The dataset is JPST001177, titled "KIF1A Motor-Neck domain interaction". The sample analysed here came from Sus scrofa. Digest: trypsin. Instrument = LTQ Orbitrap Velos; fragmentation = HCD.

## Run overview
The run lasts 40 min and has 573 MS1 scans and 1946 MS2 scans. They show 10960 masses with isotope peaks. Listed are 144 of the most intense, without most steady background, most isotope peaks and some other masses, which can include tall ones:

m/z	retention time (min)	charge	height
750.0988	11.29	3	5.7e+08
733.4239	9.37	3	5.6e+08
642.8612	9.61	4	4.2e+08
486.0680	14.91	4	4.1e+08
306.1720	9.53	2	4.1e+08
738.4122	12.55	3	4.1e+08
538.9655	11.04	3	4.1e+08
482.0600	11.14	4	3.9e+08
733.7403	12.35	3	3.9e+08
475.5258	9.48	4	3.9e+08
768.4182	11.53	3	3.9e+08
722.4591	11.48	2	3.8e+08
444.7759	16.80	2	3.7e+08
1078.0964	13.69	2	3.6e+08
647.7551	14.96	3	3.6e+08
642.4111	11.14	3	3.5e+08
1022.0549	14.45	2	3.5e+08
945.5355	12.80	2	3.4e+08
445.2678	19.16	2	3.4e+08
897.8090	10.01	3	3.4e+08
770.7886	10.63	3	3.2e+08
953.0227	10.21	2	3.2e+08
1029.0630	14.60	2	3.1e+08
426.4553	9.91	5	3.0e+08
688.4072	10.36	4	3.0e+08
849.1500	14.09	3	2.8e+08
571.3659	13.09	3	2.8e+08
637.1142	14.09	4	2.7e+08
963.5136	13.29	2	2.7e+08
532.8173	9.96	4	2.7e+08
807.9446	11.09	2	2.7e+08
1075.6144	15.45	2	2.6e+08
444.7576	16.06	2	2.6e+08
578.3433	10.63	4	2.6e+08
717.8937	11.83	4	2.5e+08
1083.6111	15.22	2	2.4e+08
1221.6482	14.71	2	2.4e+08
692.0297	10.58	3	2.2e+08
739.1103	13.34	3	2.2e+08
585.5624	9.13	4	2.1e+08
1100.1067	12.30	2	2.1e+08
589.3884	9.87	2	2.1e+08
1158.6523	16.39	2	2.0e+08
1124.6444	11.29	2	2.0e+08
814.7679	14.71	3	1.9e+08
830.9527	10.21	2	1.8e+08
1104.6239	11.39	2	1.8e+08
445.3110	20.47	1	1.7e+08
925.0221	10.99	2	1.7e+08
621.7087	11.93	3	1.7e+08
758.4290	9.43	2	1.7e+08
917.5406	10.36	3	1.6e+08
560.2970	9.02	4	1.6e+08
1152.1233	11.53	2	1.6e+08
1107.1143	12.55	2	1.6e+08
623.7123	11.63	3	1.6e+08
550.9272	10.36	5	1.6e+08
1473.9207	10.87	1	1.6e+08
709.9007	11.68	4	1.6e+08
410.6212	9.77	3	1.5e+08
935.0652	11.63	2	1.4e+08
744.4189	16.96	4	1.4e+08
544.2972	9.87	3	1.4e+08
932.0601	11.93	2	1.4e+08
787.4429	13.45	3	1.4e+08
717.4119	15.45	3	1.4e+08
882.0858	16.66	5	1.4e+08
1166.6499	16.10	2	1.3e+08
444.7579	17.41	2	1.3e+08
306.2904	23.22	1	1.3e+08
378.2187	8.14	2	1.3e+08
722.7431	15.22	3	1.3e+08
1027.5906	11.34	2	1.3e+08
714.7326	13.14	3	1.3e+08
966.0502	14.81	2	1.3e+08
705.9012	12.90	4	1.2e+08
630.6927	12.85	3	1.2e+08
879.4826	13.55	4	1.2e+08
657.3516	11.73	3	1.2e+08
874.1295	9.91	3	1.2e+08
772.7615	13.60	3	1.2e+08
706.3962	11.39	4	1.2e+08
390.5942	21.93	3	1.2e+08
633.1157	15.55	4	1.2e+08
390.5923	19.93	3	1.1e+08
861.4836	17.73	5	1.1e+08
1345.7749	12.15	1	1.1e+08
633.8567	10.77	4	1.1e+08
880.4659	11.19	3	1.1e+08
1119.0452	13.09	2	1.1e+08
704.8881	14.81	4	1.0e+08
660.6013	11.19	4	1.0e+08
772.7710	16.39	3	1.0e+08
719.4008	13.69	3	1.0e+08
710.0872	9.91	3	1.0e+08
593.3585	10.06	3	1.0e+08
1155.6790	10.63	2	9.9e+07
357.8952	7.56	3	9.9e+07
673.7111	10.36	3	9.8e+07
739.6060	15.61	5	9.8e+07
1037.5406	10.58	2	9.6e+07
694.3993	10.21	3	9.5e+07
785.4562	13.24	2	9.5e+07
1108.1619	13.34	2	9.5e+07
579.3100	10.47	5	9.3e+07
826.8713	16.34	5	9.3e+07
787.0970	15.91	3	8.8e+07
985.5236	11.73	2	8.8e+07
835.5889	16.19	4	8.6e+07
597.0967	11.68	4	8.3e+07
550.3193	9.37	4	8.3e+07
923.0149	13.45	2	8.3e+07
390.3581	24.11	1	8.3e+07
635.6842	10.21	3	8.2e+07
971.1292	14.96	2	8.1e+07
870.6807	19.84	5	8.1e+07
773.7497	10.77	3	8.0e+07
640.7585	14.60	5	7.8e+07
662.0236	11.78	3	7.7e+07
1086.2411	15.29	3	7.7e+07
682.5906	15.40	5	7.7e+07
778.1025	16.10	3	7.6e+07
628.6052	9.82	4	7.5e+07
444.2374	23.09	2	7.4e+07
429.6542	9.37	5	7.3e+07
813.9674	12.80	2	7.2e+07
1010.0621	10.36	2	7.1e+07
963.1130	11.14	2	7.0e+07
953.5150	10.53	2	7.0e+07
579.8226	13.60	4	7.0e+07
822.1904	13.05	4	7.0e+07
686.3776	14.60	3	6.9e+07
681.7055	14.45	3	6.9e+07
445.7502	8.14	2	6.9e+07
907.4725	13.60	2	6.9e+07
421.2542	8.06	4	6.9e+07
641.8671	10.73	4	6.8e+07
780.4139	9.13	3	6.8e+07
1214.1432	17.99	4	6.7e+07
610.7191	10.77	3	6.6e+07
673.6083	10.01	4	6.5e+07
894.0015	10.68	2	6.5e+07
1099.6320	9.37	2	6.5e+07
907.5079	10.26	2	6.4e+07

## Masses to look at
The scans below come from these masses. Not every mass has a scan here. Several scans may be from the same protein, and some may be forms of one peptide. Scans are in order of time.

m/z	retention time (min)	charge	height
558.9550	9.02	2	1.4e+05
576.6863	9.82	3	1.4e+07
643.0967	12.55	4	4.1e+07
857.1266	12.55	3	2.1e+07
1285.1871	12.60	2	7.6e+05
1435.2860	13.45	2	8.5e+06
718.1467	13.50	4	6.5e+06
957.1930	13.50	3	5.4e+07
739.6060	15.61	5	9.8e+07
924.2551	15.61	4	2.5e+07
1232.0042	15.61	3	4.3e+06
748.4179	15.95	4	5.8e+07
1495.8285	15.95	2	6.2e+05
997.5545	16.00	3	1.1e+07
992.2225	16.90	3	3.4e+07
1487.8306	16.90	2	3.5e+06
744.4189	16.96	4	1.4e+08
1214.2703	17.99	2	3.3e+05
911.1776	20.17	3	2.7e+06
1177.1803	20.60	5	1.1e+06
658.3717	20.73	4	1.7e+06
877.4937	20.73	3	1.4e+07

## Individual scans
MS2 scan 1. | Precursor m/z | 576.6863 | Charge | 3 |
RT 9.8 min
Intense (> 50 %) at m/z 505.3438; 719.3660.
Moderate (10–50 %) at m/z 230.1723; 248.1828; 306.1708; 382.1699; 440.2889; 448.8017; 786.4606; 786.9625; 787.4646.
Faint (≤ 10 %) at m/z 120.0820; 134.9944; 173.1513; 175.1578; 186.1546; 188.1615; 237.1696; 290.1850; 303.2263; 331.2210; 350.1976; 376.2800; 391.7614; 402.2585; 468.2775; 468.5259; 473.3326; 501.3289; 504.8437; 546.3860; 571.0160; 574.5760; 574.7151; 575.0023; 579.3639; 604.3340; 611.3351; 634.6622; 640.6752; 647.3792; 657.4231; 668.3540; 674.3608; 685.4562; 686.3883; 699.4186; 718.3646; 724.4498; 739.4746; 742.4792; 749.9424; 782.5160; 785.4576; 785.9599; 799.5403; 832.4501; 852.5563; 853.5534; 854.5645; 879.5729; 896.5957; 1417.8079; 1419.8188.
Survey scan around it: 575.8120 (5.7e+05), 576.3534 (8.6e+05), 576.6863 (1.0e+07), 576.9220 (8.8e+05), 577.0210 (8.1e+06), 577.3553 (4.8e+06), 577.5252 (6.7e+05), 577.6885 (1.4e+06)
Top candidate: [TMT6plex]-TAVCDIPPRGLK[TMT6plex]
Probability correct: 0.99
Fragment ions: y1 (376.2800); y3 (546.3860); y5 (799.5403); y6 (896.5957); y6^2 (448.8017); y7^2 (505.3438); y11^2 (699.4186); b1 (331.2210); b2 (402.2585); b3 (501.3289); b4 (604.3340); b5 (719.3660); b6 (832.4501); y4-NH3 (685.4562); y5-NH3 (782.5160); y5-NH3^2 (391.7614); y6-NH3 (879.5729); y6-NH3^2 (440.2889); b10-H2O^2 (611.3351); a1 (303.2263); a3 (473.3326); tag ion (230.1723)

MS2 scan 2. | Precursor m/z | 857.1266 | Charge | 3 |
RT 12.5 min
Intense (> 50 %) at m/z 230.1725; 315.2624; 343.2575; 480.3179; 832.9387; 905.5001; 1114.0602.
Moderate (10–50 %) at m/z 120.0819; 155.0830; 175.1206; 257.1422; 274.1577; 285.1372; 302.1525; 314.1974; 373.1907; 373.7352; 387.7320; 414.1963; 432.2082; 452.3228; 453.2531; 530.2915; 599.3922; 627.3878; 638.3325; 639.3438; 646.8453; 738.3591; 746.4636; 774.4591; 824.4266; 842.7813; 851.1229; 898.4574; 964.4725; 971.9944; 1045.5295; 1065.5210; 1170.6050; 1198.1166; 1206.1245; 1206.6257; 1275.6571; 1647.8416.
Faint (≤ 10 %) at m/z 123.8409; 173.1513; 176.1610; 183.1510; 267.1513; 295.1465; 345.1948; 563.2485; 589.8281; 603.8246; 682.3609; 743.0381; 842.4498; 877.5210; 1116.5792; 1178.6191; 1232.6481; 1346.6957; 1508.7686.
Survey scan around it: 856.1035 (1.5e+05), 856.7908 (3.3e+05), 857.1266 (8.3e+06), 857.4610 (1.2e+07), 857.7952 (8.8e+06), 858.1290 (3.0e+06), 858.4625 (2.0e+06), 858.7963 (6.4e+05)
Top candidate: [TMT6plex]-LHFFMPGFAPLTSRGSQQYR
Probability correct: 0.99
Fragment ions: y1 (175.1206); y6 (738.3591); y11^2 (646.8453); y12^2 (682.3609); y15^2 (832.9387); y16^2 (898.4574); y17^2 (971.9944); y18^2 (1045.5295); y19^2 (1114.0602); y19^3 (743.0381); b1 (343.2575); b2 (480.3179); b3 (627.3878); b3^2 (314.1974); b4 (774.4591); b4^2 (387.7320); b5 (905.5001); b5^2 (453.2531); b7^2 (530.2915); b8^2 (603.8246); b9^2 (639.3438); b19^2 (1198.1166); y8-NH3 (964.4725); y9-NH3 (1065.5210); y11-NH3 (1275.6571); y11-NH3^2 (638.3325); y12-NH3 (1346.6957); y15-NH3 (1647.8416); y15-NH3^2 (824.4266); a1 (315.2624); a2 (452.3228); a3 (599.3922); a4 (746.4636); precursor-H2O^3 (851.1229); int. PG (155.0830); int. HF-CO (257.1422); int. FF-CO (267.1513); int. HF (285.1372); int. FF (295.1465); int. PGF (302.1525); int. PGFA (373.1907); int. HFF (432.2082); int. HFFM (563.2485); F immonium (120.0819); tag ion (230.1725)

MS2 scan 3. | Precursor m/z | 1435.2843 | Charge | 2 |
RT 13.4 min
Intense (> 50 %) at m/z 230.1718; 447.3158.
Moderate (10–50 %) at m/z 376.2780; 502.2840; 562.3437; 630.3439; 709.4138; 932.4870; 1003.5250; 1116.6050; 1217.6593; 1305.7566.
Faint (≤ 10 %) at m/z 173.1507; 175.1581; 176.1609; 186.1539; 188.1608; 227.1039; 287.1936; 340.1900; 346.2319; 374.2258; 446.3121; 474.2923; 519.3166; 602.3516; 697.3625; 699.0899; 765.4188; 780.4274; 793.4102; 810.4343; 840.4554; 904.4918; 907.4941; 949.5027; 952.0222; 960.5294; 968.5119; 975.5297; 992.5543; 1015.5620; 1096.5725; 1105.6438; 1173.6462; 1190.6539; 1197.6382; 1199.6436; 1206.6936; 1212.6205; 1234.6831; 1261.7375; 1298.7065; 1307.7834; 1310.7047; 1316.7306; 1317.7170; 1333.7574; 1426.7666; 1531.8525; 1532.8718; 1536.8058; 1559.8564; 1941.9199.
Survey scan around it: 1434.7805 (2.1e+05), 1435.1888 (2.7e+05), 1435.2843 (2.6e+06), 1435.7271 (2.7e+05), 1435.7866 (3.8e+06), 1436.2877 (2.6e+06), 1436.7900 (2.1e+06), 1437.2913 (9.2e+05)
Top candidate: [TMT6plex]-GSQQYRALTVPELTQQMFDAK[TMT6plex]
Probability correct: 0.99
Fragment ions: y1 (376.2780); y2 (447.3158); y3 (562.3437); y4 (709.4138); y5 (840.4554); y6 (968.5119); y7 (1096.5725); y9 (1310.7047); y11 (1536.8058); b1 (287.1936); b2 (374.2258); b3 (502.2840); b4 (630.3439); b5 (793.4102); b6 (949.5027); b9 (1234.6831); b10 (1333.7574); b12 (1559.8564); b12^2 (780.4274); b16^2 (1015.5620); y15-H2O^2 (952.0222); b6-NH3 (932.4870); b7-NH3 (1003.5250); b8-NH3 (1116.6050); b9-NH3 (1217.6593); b10-NH3 (1316.7306); a2 (346.2319); a3 (474.2923); a4 (602.3516); a5 (765.4188); a9 (1206.6936); a10 (1305.7566); a12 (1531.8525); precursor-NH3^2 (1426.7666); int. PE (227.1039); int. PEL (340.1900); tag ion (230.1718)

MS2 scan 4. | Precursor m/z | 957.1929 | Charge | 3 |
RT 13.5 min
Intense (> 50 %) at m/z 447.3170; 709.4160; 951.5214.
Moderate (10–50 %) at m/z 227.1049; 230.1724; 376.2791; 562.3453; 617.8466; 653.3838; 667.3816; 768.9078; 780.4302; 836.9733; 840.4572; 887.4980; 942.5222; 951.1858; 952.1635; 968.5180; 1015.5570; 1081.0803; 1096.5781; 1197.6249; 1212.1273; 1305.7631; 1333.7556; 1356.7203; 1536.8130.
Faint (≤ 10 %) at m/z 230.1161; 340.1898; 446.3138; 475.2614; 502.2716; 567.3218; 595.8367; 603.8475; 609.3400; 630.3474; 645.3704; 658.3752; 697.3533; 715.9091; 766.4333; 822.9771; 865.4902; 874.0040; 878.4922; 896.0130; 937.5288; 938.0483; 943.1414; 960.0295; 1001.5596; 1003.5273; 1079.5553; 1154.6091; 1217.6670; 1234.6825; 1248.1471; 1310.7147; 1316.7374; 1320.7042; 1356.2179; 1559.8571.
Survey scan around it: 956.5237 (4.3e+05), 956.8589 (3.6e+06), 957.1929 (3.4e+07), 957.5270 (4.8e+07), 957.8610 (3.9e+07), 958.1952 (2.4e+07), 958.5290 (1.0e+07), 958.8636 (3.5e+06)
Same neutral mass as scan 3, in a different charge state and at about the same time. Recurring here: that scan's y2, y3, y4, y5, y6, y7, y9 and y11.
Top candidate: [TMT6plex]-GSQQYRALTVPELTQQMFDAK[TMT6plex]
Probability correct: 0.99
Fragment ions: y1 (376.2791); y2 (447.3170); y3 (562.3453); y4 (709.4160); y5 (840.4572); y6 (968.5180); y7 (1096.5781); y8 (1197.6249); y9 (1310.7147); y11 (1536.8130); y11^2 (768.9078); b4 (630.3474); b6^2 (475.2614); b8^2 (567.3218); b9 (1234.6825); b9^2 (617.8466); b10 (1333.7556); b10^2 (667.3816); b11^2 (715.9091); b12 (1559.8571); b12^2 (780.4302); b13^2 (836.9733); b14^2 (887.4980); b15^2 (951.5214); b16^2 (1015.5570); b17^2 (1081.0803); b18^2 (1154.6091); b19^2 (1212.1273); y7-NH3 (1079.5553); b7-NH3 (1003.5273); b7-NH3^2 (502.2716); b9-NH3 (1217.6670); b10-NH3 (1316.7374); b10-H2O^2 (658.3752); b14-H2O^2 (878.4922); b15-H2O^2 (942.5222); a10 (1305.7631); precursor-H2O^3 (951.1858); int. PE (227.1049); int. TQ (230.1161); int. PEL (340.1898); tag ion (230.1724)

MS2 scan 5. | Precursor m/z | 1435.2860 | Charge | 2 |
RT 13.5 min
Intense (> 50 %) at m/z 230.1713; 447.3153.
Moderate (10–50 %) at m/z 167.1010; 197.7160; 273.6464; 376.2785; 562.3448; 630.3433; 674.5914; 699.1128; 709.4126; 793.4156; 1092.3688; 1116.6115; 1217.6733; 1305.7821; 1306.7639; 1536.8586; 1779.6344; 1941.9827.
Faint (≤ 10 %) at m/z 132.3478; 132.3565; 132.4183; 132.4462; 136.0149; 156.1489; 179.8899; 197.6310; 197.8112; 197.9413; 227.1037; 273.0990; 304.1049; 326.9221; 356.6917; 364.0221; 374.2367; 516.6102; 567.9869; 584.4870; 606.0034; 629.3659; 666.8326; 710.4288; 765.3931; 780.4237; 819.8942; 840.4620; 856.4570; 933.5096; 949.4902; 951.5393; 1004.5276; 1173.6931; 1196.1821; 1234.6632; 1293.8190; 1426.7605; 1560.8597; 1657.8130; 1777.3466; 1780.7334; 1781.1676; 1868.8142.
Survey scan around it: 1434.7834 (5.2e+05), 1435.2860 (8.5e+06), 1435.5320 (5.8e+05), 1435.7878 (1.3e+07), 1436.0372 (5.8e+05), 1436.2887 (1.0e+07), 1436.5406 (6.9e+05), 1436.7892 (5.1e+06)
Same neutral mass as scan 4, at another charge and at about the same time. The peaks in common include that scan's b9, b12^2, b15^2, y1, y2, y3, y4 and y5.
Top candidate: [TMT6plex]-GSQQYRALTVPELTQQMFDAK[TMT6plex]
Probability correct: 0.99
Fragment ions: y1 (376.2785); y2 (447.3153); y3 (562.3448); y4 (709.4126); y5 (840.4620); b4 (630.3433); b5 (793.4156); b6 (949.4902); b9 (1234.6632); b12^2 (780.4237); b15^2 (951.5393); b8-NH3 (1116.6115); b9-NH3 (1217.6733); precursor-NH3^2 (1426.7605); tag ion (230.1713)

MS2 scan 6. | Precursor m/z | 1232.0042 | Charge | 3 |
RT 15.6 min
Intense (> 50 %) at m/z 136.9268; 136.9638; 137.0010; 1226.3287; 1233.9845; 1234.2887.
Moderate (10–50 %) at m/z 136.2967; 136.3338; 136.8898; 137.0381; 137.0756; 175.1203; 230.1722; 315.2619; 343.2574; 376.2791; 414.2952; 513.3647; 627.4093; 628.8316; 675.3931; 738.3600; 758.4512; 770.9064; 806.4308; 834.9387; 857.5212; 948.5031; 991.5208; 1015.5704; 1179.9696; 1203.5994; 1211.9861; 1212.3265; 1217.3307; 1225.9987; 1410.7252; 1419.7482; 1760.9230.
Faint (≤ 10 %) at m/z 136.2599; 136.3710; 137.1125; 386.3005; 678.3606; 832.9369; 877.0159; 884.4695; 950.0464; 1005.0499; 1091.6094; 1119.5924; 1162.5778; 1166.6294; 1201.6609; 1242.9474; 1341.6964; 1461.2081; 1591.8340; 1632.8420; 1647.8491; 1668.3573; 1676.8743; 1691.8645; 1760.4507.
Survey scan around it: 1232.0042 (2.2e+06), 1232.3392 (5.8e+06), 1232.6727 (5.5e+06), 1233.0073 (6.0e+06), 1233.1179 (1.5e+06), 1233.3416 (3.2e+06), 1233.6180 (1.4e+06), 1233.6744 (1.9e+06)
Compared with scan 2, this peptide measures about 1124.63 Da heavier. Shared peaks include that scan's b1, y1, y6 and y15^2. Shifted by that mass, divided by the ion's charge: that scan's b4^2 to 950.0464 (b14^2 here), b5^2 to 1015.5704 (b15^2 here), b9^2 to 1201.6609 (b19^2 here), b19^2 to 1760.4507 (b29^2 here).
Top candidate: [TMT6plex]-LAVNMVPFPRLHFFMPGFAPLTSRGSQQYR
Probability correct: 0.90
Fragment ions: y1 (175.1203); y6 (738.3600); y15^2 (832.9369); b1 (343.2574); b2 (414.2952); b3 (513.3647); b4 (627.4093); b5 (758.4512); b6 (857.5212); b14^2 (950.0464); b15^2 (1015.5704); b19^2 (1201.6609); b29^2 (1760.4507); y15-NH3 (1647.8491); y24-NH3^2 (1410.7252); a1 (315.2619); a2 (386.3005); precursor-H2O^3 (1225.9987); precursor-NH3^3 (1226.3287); tag ion (230.1722)

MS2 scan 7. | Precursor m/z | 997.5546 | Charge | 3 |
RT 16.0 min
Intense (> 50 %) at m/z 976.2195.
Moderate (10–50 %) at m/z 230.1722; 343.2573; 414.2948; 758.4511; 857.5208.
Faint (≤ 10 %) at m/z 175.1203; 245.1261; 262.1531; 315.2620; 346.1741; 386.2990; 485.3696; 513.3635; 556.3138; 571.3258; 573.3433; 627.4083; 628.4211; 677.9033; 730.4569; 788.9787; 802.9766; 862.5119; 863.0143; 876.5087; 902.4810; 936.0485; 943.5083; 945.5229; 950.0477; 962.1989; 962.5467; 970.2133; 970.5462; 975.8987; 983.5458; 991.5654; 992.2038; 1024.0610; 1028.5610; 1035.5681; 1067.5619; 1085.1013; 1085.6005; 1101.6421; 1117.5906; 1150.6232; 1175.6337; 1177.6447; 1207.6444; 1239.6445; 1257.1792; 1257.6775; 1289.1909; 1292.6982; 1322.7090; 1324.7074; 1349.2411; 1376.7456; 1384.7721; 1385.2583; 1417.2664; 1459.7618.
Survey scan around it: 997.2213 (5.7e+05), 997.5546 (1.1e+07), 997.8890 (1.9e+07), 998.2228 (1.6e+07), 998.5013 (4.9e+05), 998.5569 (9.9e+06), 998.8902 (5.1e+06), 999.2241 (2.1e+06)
Relative to scan 6, the neutral mass is about 703.35 Da lighter. The peaks in common include that scan's b1, b2, b3, b4, b5, b6, b14^2 and y1.
Top candidate: [TMT6plex]-LAVNMVPFPRLHFFM[Oxidation]PGFAPLTSR
Probability correct: 0.98
Fragment ions: y1 (175.1203); y2 (262.1531); y5 (573.3433); y9 (945.5229); y18^2 (1067.5619); y21^2 (1239.6445); y23^2 (1324.7074); b1 (343.2573); b2 (414.2948); b3 (513.3635); b4 (627.4083); b5 (758.4511); b6 (857.5208); b8 (1101.6421); b10^2 (677.9033); b12^2 (802.9766); b13^2 (876.5087); b14^2 (950.0477); y2-NH3 (245.1261); y3-NH3 (346.1741); y5-NH3 (556.3138); y10-CH4SO (1028.5610); y11-CH4SO (1175.6337); y12-CH4SO (1322.7090); y13-CH4SO (1459.7618); y18-CH4SO^2 (1035.5681); y21-CH4SO^2 (1207.6444); y23-CH4SO^2 (1292.6982); a1 (315.2620); a2 (386.2990); a3 (485.3696); a5 (730.4569); precursor-CH4SO^3 (976.2195); tag ion (230.1722)

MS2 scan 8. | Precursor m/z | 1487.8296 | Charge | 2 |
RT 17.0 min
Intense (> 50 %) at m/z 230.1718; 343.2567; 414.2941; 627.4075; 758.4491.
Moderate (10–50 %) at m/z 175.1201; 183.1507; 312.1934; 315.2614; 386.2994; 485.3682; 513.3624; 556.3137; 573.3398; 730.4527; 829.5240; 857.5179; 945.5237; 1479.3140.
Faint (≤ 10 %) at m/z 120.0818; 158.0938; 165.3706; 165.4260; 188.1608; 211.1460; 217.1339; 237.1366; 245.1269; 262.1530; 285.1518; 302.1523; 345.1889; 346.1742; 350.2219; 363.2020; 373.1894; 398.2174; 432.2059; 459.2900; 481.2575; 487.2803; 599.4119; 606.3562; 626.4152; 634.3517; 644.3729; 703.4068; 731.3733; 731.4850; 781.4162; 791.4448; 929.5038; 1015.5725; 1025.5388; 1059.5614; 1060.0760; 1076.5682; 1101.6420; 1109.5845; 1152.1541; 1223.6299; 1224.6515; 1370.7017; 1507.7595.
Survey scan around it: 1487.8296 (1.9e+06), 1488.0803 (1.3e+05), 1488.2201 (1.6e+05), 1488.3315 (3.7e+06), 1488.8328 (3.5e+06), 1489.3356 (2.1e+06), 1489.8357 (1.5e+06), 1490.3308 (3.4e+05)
Relative to scan 7, the neutral mass is about 16.00 Da lighter. The peaks in common include scan 7's b4, b5, b6, b8, y1, y2, y5 and y9. Shifted by that mass, divided by the ion's charge: that scan's y18^2 to 1059.5614.
Top candidate: [TMT6plex]-LAVNMVPFPRLHFFMPGFAPLTSR
Probability correct: 0.99
Fragment ions: y1 (175.1201); y2 (262.1530); y3 (363.2020); y5 (573.3398); y6 (644.3729); y7 (791.4448); y9 (945.5237); y10 (1076.5682); y11 (1223.6299); y12 (1370.7017); y13 (1507.7595); y18^2 (1059.5614); b1 (343.2567); b2 (414.2941); b3 (513.3624); b4 (627.4075); b5 (758.4491); b6 (857.5179); b8 (1101.6420); b15^2 (1015.5725); y1-NH3 (158.0938); y2-NH3 (245.1269); y3-H2O (345.1889); y3-NH3 (346.1742); y5-NH3 (556.3137); a1 (315.2614); a2 (386.2994); a3 (485.3682); a4 (599.4119); a5 (730.4527); a6 (829.5240); precursor-NH3^2 (1479.3140); int. PL-CO (183.1507); int. PL (211.1460); int. PGF (302.1523); int. PLT (312.1934); int. PGFA (373.1894); int. HFF (432.2059); F immonium (120.0818); tag ion (230.1718)

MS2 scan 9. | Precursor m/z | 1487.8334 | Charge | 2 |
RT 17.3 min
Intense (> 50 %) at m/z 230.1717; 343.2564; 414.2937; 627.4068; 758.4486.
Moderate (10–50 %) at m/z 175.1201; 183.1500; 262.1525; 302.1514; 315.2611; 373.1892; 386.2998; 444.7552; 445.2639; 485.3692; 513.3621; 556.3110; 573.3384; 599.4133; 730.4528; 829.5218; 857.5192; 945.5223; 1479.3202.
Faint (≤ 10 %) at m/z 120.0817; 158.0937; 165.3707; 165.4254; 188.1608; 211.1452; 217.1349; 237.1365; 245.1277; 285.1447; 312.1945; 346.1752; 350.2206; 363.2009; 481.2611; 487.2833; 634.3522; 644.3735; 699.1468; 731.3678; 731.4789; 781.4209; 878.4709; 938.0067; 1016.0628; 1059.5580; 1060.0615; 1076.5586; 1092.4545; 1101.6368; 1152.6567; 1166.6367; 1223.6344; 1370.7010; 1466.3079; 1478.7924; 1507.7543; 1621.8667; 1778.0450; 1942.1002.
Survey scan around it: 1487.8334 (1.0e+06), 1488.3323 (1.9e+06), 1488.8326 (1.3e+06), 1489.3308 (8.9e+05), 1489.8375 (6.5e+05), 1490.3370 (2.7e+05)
Same precursor as scan 8 and at about the same time. Shared peaks include scan 8's y5, y6, y9, y10, y11, y12, y13 and y18^2.
Top candidate: [TMT6plex]-LAVNMVPFPRLHFFMPGFAPLTSR
Probability correct: 0.99
Fragment ions: y1 (175.1201); y2 (262.1525); y3 (363.2009); y5 (573.3384); y6 (644.3735); y9 (945.5223); y10 (1076.5586); y11 (1223.6344); y12 (1370.7010); y13 (1507.7543); y18^2 (1059.5580); b1 (343.2564); b2 (414.2937); b3 (513.3621); b4 (627.4068); b5 (758.4486); b6 (857.5192); b8 (1101.6368); y1-NH3 (158.0937); y2-NH3 (245.1277); y3-NH3 (346.1752); y5-NH3 (556.3110); a1 (315.2611); a2 (386.2998); a3 (485.3692); a4 (599.4133); a5 (730.4528); a6 (829.5218); int. PL-CO (183.1500); int. PL (211.1452); int. PGF (302.1514); int. PLT (312.1945); int. PGFA (373.1892); F immonium (120.0817); tag ion (230.1717); y18^2 M+1 (1060.0615)

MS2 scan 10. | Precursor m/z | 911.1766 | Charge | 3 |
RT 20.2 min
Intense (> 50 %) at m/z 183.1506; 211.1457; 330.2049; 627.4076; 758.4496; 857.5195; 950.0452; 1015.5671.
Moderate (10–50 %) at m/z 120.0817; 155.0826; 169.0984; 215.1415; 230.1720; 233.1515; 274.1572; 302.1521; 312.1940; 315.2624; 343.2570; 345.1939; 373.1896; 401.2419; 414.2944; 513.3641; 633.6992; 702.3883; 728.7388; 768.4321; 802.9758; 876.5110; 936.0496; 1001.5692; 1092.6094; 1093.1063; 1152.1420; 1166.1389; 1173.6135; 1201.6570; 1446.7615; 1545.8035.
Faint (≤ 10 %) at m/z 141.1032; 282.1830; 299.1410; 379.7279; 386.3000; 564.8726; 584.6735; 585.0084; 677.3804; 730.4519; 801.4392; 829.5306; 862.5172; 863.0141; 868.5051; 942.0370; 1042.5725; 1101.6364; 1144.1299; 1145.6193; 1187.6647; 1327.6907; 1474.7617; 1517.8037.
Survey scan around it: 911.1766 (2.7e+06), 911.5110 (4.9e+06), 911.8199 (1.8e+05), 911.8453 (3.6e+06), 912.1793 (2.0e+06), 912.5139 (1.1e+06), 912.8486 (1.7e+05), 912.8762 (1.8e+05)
Compared with scan 8, this peptide measures about 243.14 Da lighter. Shared peaks include scan 8's b1, b2, b3, b4, b5, b6, b8 and b15^2. Moved by the same mass: scan 8's y5 to 330.2049 (y3 here), y6 to 401.2419 (y4 here), y9 to 702.3883 (y7 here).
Top candidate: [TMT6plex]-LAVNMVPFPRLHFFMPGFAPLT
Probability correct: 0.99
Fragment ions: y2 (233.1515); y3 (330.2049); y4 (401.2419); y7 (702.3883); b1 (343.2570); b2 (414.2944); b3 (513.3641); b4 (627.4076); b5 (758.4496); b6 (857.5195); b8 (1101.6364); b12^2 (802.9758); b13^2 (876.5110); b14^2 (950.0452); b15^2 (1015.5671); b17^2 (1092.6094); b18^2 (1166.1389); b19^2 (1201.6570); y2-H2O (215.1415); y3-H2O (312.1940); a1 (315.2624); a2 (386.3000); a5 (730.4519); int. AP-CO (141.1032); int. PG (155.0826); int. AP (169.0984); int. PL-CO (183.1506); int. PL (211.1457); int. APL (282.1830); int. PGF (302.1521); int. PGFA (373.1896); F immonium (120.0817); tag ion (230.1720); b17^2 M+1 (1093.1063)

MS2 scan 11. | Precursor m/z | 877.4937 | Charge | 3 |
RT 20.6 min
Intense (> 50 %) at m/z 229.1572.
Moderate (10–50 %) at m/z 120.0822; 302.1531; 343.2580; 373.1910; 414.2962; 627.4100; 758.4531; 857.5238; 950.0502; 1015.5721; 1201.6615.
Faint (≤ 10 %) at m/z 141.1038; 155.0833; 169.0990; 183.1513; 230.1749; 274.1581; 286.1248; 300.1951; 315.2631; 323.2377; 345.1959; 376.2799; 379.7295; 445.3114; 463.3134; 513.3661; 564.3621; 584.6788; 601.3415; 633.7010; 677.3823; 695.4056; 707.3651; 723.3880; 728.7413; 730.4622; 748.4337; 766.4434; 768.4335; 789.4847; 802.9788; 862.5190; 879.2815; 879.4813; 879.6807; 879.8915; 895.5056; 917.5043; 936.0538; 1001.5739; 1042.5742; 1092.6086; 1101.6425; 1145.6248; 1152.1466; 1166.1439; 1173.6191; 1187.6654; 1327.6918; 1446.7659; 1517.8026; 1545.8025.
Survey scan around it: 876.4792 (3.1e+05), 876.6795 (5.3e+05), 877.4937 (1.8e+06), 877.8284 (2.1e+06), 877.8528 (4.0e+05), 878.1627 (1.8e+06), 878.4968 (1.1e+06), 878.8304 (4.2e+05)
Compared with scan 10, the neutral mass is about 101.05 Da lighter. Recurring here: that scan's b6, b8, b12^2, b14^2, b15^2, b17^2, b18^2 and b19^2. Moved by the same mass: scan 10's y3 to 229.1572 (y2 here), y4 to 300.1951 (y3 here), y7 to 601.3415 (y6 here).
Top candidate: [TMT6plex]-LAVNMVPFPRLHFFMPGFAPL
Probability correct: 0.99
Fragment ions: y2 (229.1572); y3 (300.1951); y6 (601.3415); b1 (343.2580); b2 (414.2962); b3 (513.3661); b4 (627.4100); b5 (758.4531); b6 (857.5238); b8 (1101.6425); b12^2 (802.9788); b14^2 (950.0502); b15^2 (1015.5721); b17^2 (1092.6086); b18^2 (1166.1439); b19^2 (1201.6615); a1 (315.2631); a5 (730.4622); int. AP-CO (141.1038); int. PG (155.0833); int. AP (169.0990); int. MPG (286.1248); int. PGF (302.1531); int. PGFA (373.1910); int. PFPRLH (748.4337); F immonium (120.0822); tag ion (230.1749)

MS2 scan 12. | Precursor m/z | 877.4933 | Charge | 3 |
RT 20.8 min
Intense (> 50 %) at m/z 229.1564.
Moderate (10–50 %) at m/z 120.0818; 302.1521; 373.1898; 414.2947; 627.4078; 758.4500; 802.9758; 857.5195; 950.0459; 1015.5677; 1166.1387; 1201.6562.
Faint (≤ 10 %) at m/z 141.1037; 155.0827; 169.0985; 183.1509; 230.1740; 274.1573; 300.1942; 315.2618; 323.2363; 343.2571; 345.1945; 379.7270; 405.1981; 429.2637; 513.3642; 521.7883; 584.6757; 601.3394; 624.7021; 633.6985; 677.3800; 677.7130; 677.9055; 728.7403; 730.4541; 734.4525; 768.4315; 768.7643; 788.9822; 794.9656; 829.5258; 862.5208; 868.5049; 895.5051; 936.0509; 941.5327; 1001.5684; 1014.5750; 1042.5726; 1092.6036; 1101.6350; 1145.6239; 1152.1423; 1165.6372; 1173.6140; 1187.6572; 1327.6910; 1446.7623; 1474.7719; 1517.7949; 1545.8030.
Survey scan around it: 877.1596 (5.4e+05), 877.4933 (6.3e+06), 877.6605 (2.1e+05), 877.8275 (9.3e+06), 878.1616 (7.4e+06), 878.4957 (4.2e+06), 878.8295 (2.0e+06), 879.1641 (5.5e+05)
The same precursor as scan 11 and at about the same time. The peaks in common include scan 11's b14^2, b15^2, b17^2, b18^2, b19^2, y2, y3 and y6.
Top candidate: [TMT6plex]-LAVNMVPFPRLHFFMPGFAPL
Probability correct: 0.99
Fragment ions: y2 (229.1564); y3 (300.1942); y6 (601.3394); b1 (343.2571); b2 (414.2947); b3 (513.3642); b4 (627.4078); b5 (758.4500); b6 (857.5195); b8 (1101.6350); b10^2 (677.9055); b11^2 (734.4525); b12^2 (802.9758); b14^2 (950.0459); b15^2 (1015.5677); b17^2 (1092.6036); b18^2 (1166.1387); b19^2 (1201.6562); b14-NH3^2 (941.5327); a1 (315.2618); a5 (730.4541); a6 (829.5258); int. AP-CO (141.1037); int. PG (155.0827); int. AP (169.0985); int. PGF (302.1521); int. PGFA (373.1898); F immonium (120.0818); tag ion (230.1740)

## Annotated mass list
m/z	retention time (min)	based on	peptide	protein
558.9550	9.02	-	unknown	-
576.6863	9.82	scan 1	[TMT6plex]-TAVCDIPPRGLK[TMT6plex]	Tubulin beta chain (P02554) (or a close relative)
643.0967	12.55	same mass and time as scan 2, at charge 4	[TMT6plex]-LHFFMPGFAPLTSRGSQQYR	Tubulin beta chain (P02554) (or a close relative)
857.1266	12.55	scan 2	[TMT6plex]-LHFFMPGFAPLTSRGSQQYR	Tubulin beta chain (P02554) (or a close relative)
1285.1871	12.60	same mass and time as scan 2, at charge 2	[TMT6plex]-LHFFMPGFAPLTSRGSQQYR	Tubulin beta chain (P02554) (or a close relative)
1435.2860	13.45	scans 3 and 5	[TMT6plex]-GSQQYRALTVPELTQQMFDAK[TMT6plex]	Tubulin beta chain (P02554)
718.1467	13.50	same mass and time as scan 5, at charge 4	[TMT6plex]-GSQQYRALTVPELTQQMFDAK[TMT6plex]	Tubulin beta chain (P02554)
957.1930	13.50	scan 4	[TMT6plex]-GSQQYRALTVPELTQQMFDAK[TMT6plex]	Tubulin beta chain (P02554)
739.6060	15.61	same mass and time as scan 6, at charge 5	[TMT6plex]-LAVNMVPFPRLHFFMPGFAPLTSRGSQQYR	Tubulin beta chain (P02554) (or a close relative)
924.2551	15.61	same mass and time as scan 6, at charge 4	[TMT6plex]-LAVNMVPFPRLHFFMPGFAPLTSRGSQQYR	Tubulin beta chain (P02554) (or a close relative)
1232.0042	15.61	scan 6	[TMT6plex]-LAVNMVPFPRLHFFMPGFAPLTSRGSQQYR	Tubulin beta chain (P02554) (or a close relative)
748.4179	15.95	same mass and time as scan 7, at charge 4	[TMT6plex]-LAVNMVPFPRLHFFM[Oxidation]PGFAPLTSR	Tubulin beta chain (P02554) (or a close relative)
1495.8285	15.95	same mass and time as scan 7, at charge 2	[TMT6plex]-LAVNMVPFPRLHFFM[Oxidation]PGFAPLTSR	Tubulin beta chain (P02554) (or a close relative)
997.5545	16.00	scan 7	[TMT6plex]-LAVNMVPFPRLHFFM[Oxidation]PGFAPLTSR	Tubulin beta chain (P02554) (or a close relative)
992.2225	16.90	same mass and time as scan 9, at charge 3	[TMT6plex]-LAVNMVPFPRLHFFMPGFAPLTSR	Tubulin beta chain (P02554) (or a close relative)
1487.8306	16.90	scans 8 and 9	[TMT6plex]-LAVNMVPFPRLHFFMPGFAPLTSR	Tubulin beta chain (P02554) (or a close relative)
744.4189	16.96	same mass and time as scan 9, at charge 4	[TMT6plex]-LAVNMVPFPRLHFFMPGFAPLTSR	Tubulin beta chain (P02554) (or a close relative)
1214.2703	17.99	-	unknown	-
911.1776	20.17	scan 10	[TMT6plex]-LAVNMVPFPRLHFFMPGFAPLT	Tubulin beta chain (P02554) (or a close relative)
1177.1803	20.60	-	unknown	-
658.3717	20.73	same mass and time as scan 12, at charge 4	[TMT6plex]-LAVNMVPFPRLHFFMPGFAPL	Tubulin beta chain (P02554) (or a close relative)
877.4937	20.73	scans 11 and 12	[TMT6plex]-LAVNMVPFPRLHFFMPGFAPL	Tubulin beta chain (P02554) (or a close relative)

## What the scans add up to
- Scans 1, 2, 3, 4, 5, 6, 7, 8, 9, 10, 11 and 12: 7 peptides of Tubulin beta chain (P02554). These scans cover residues 253-297 and 351-362 of its 445 residues. 6 of the peptides could also come from a close relative.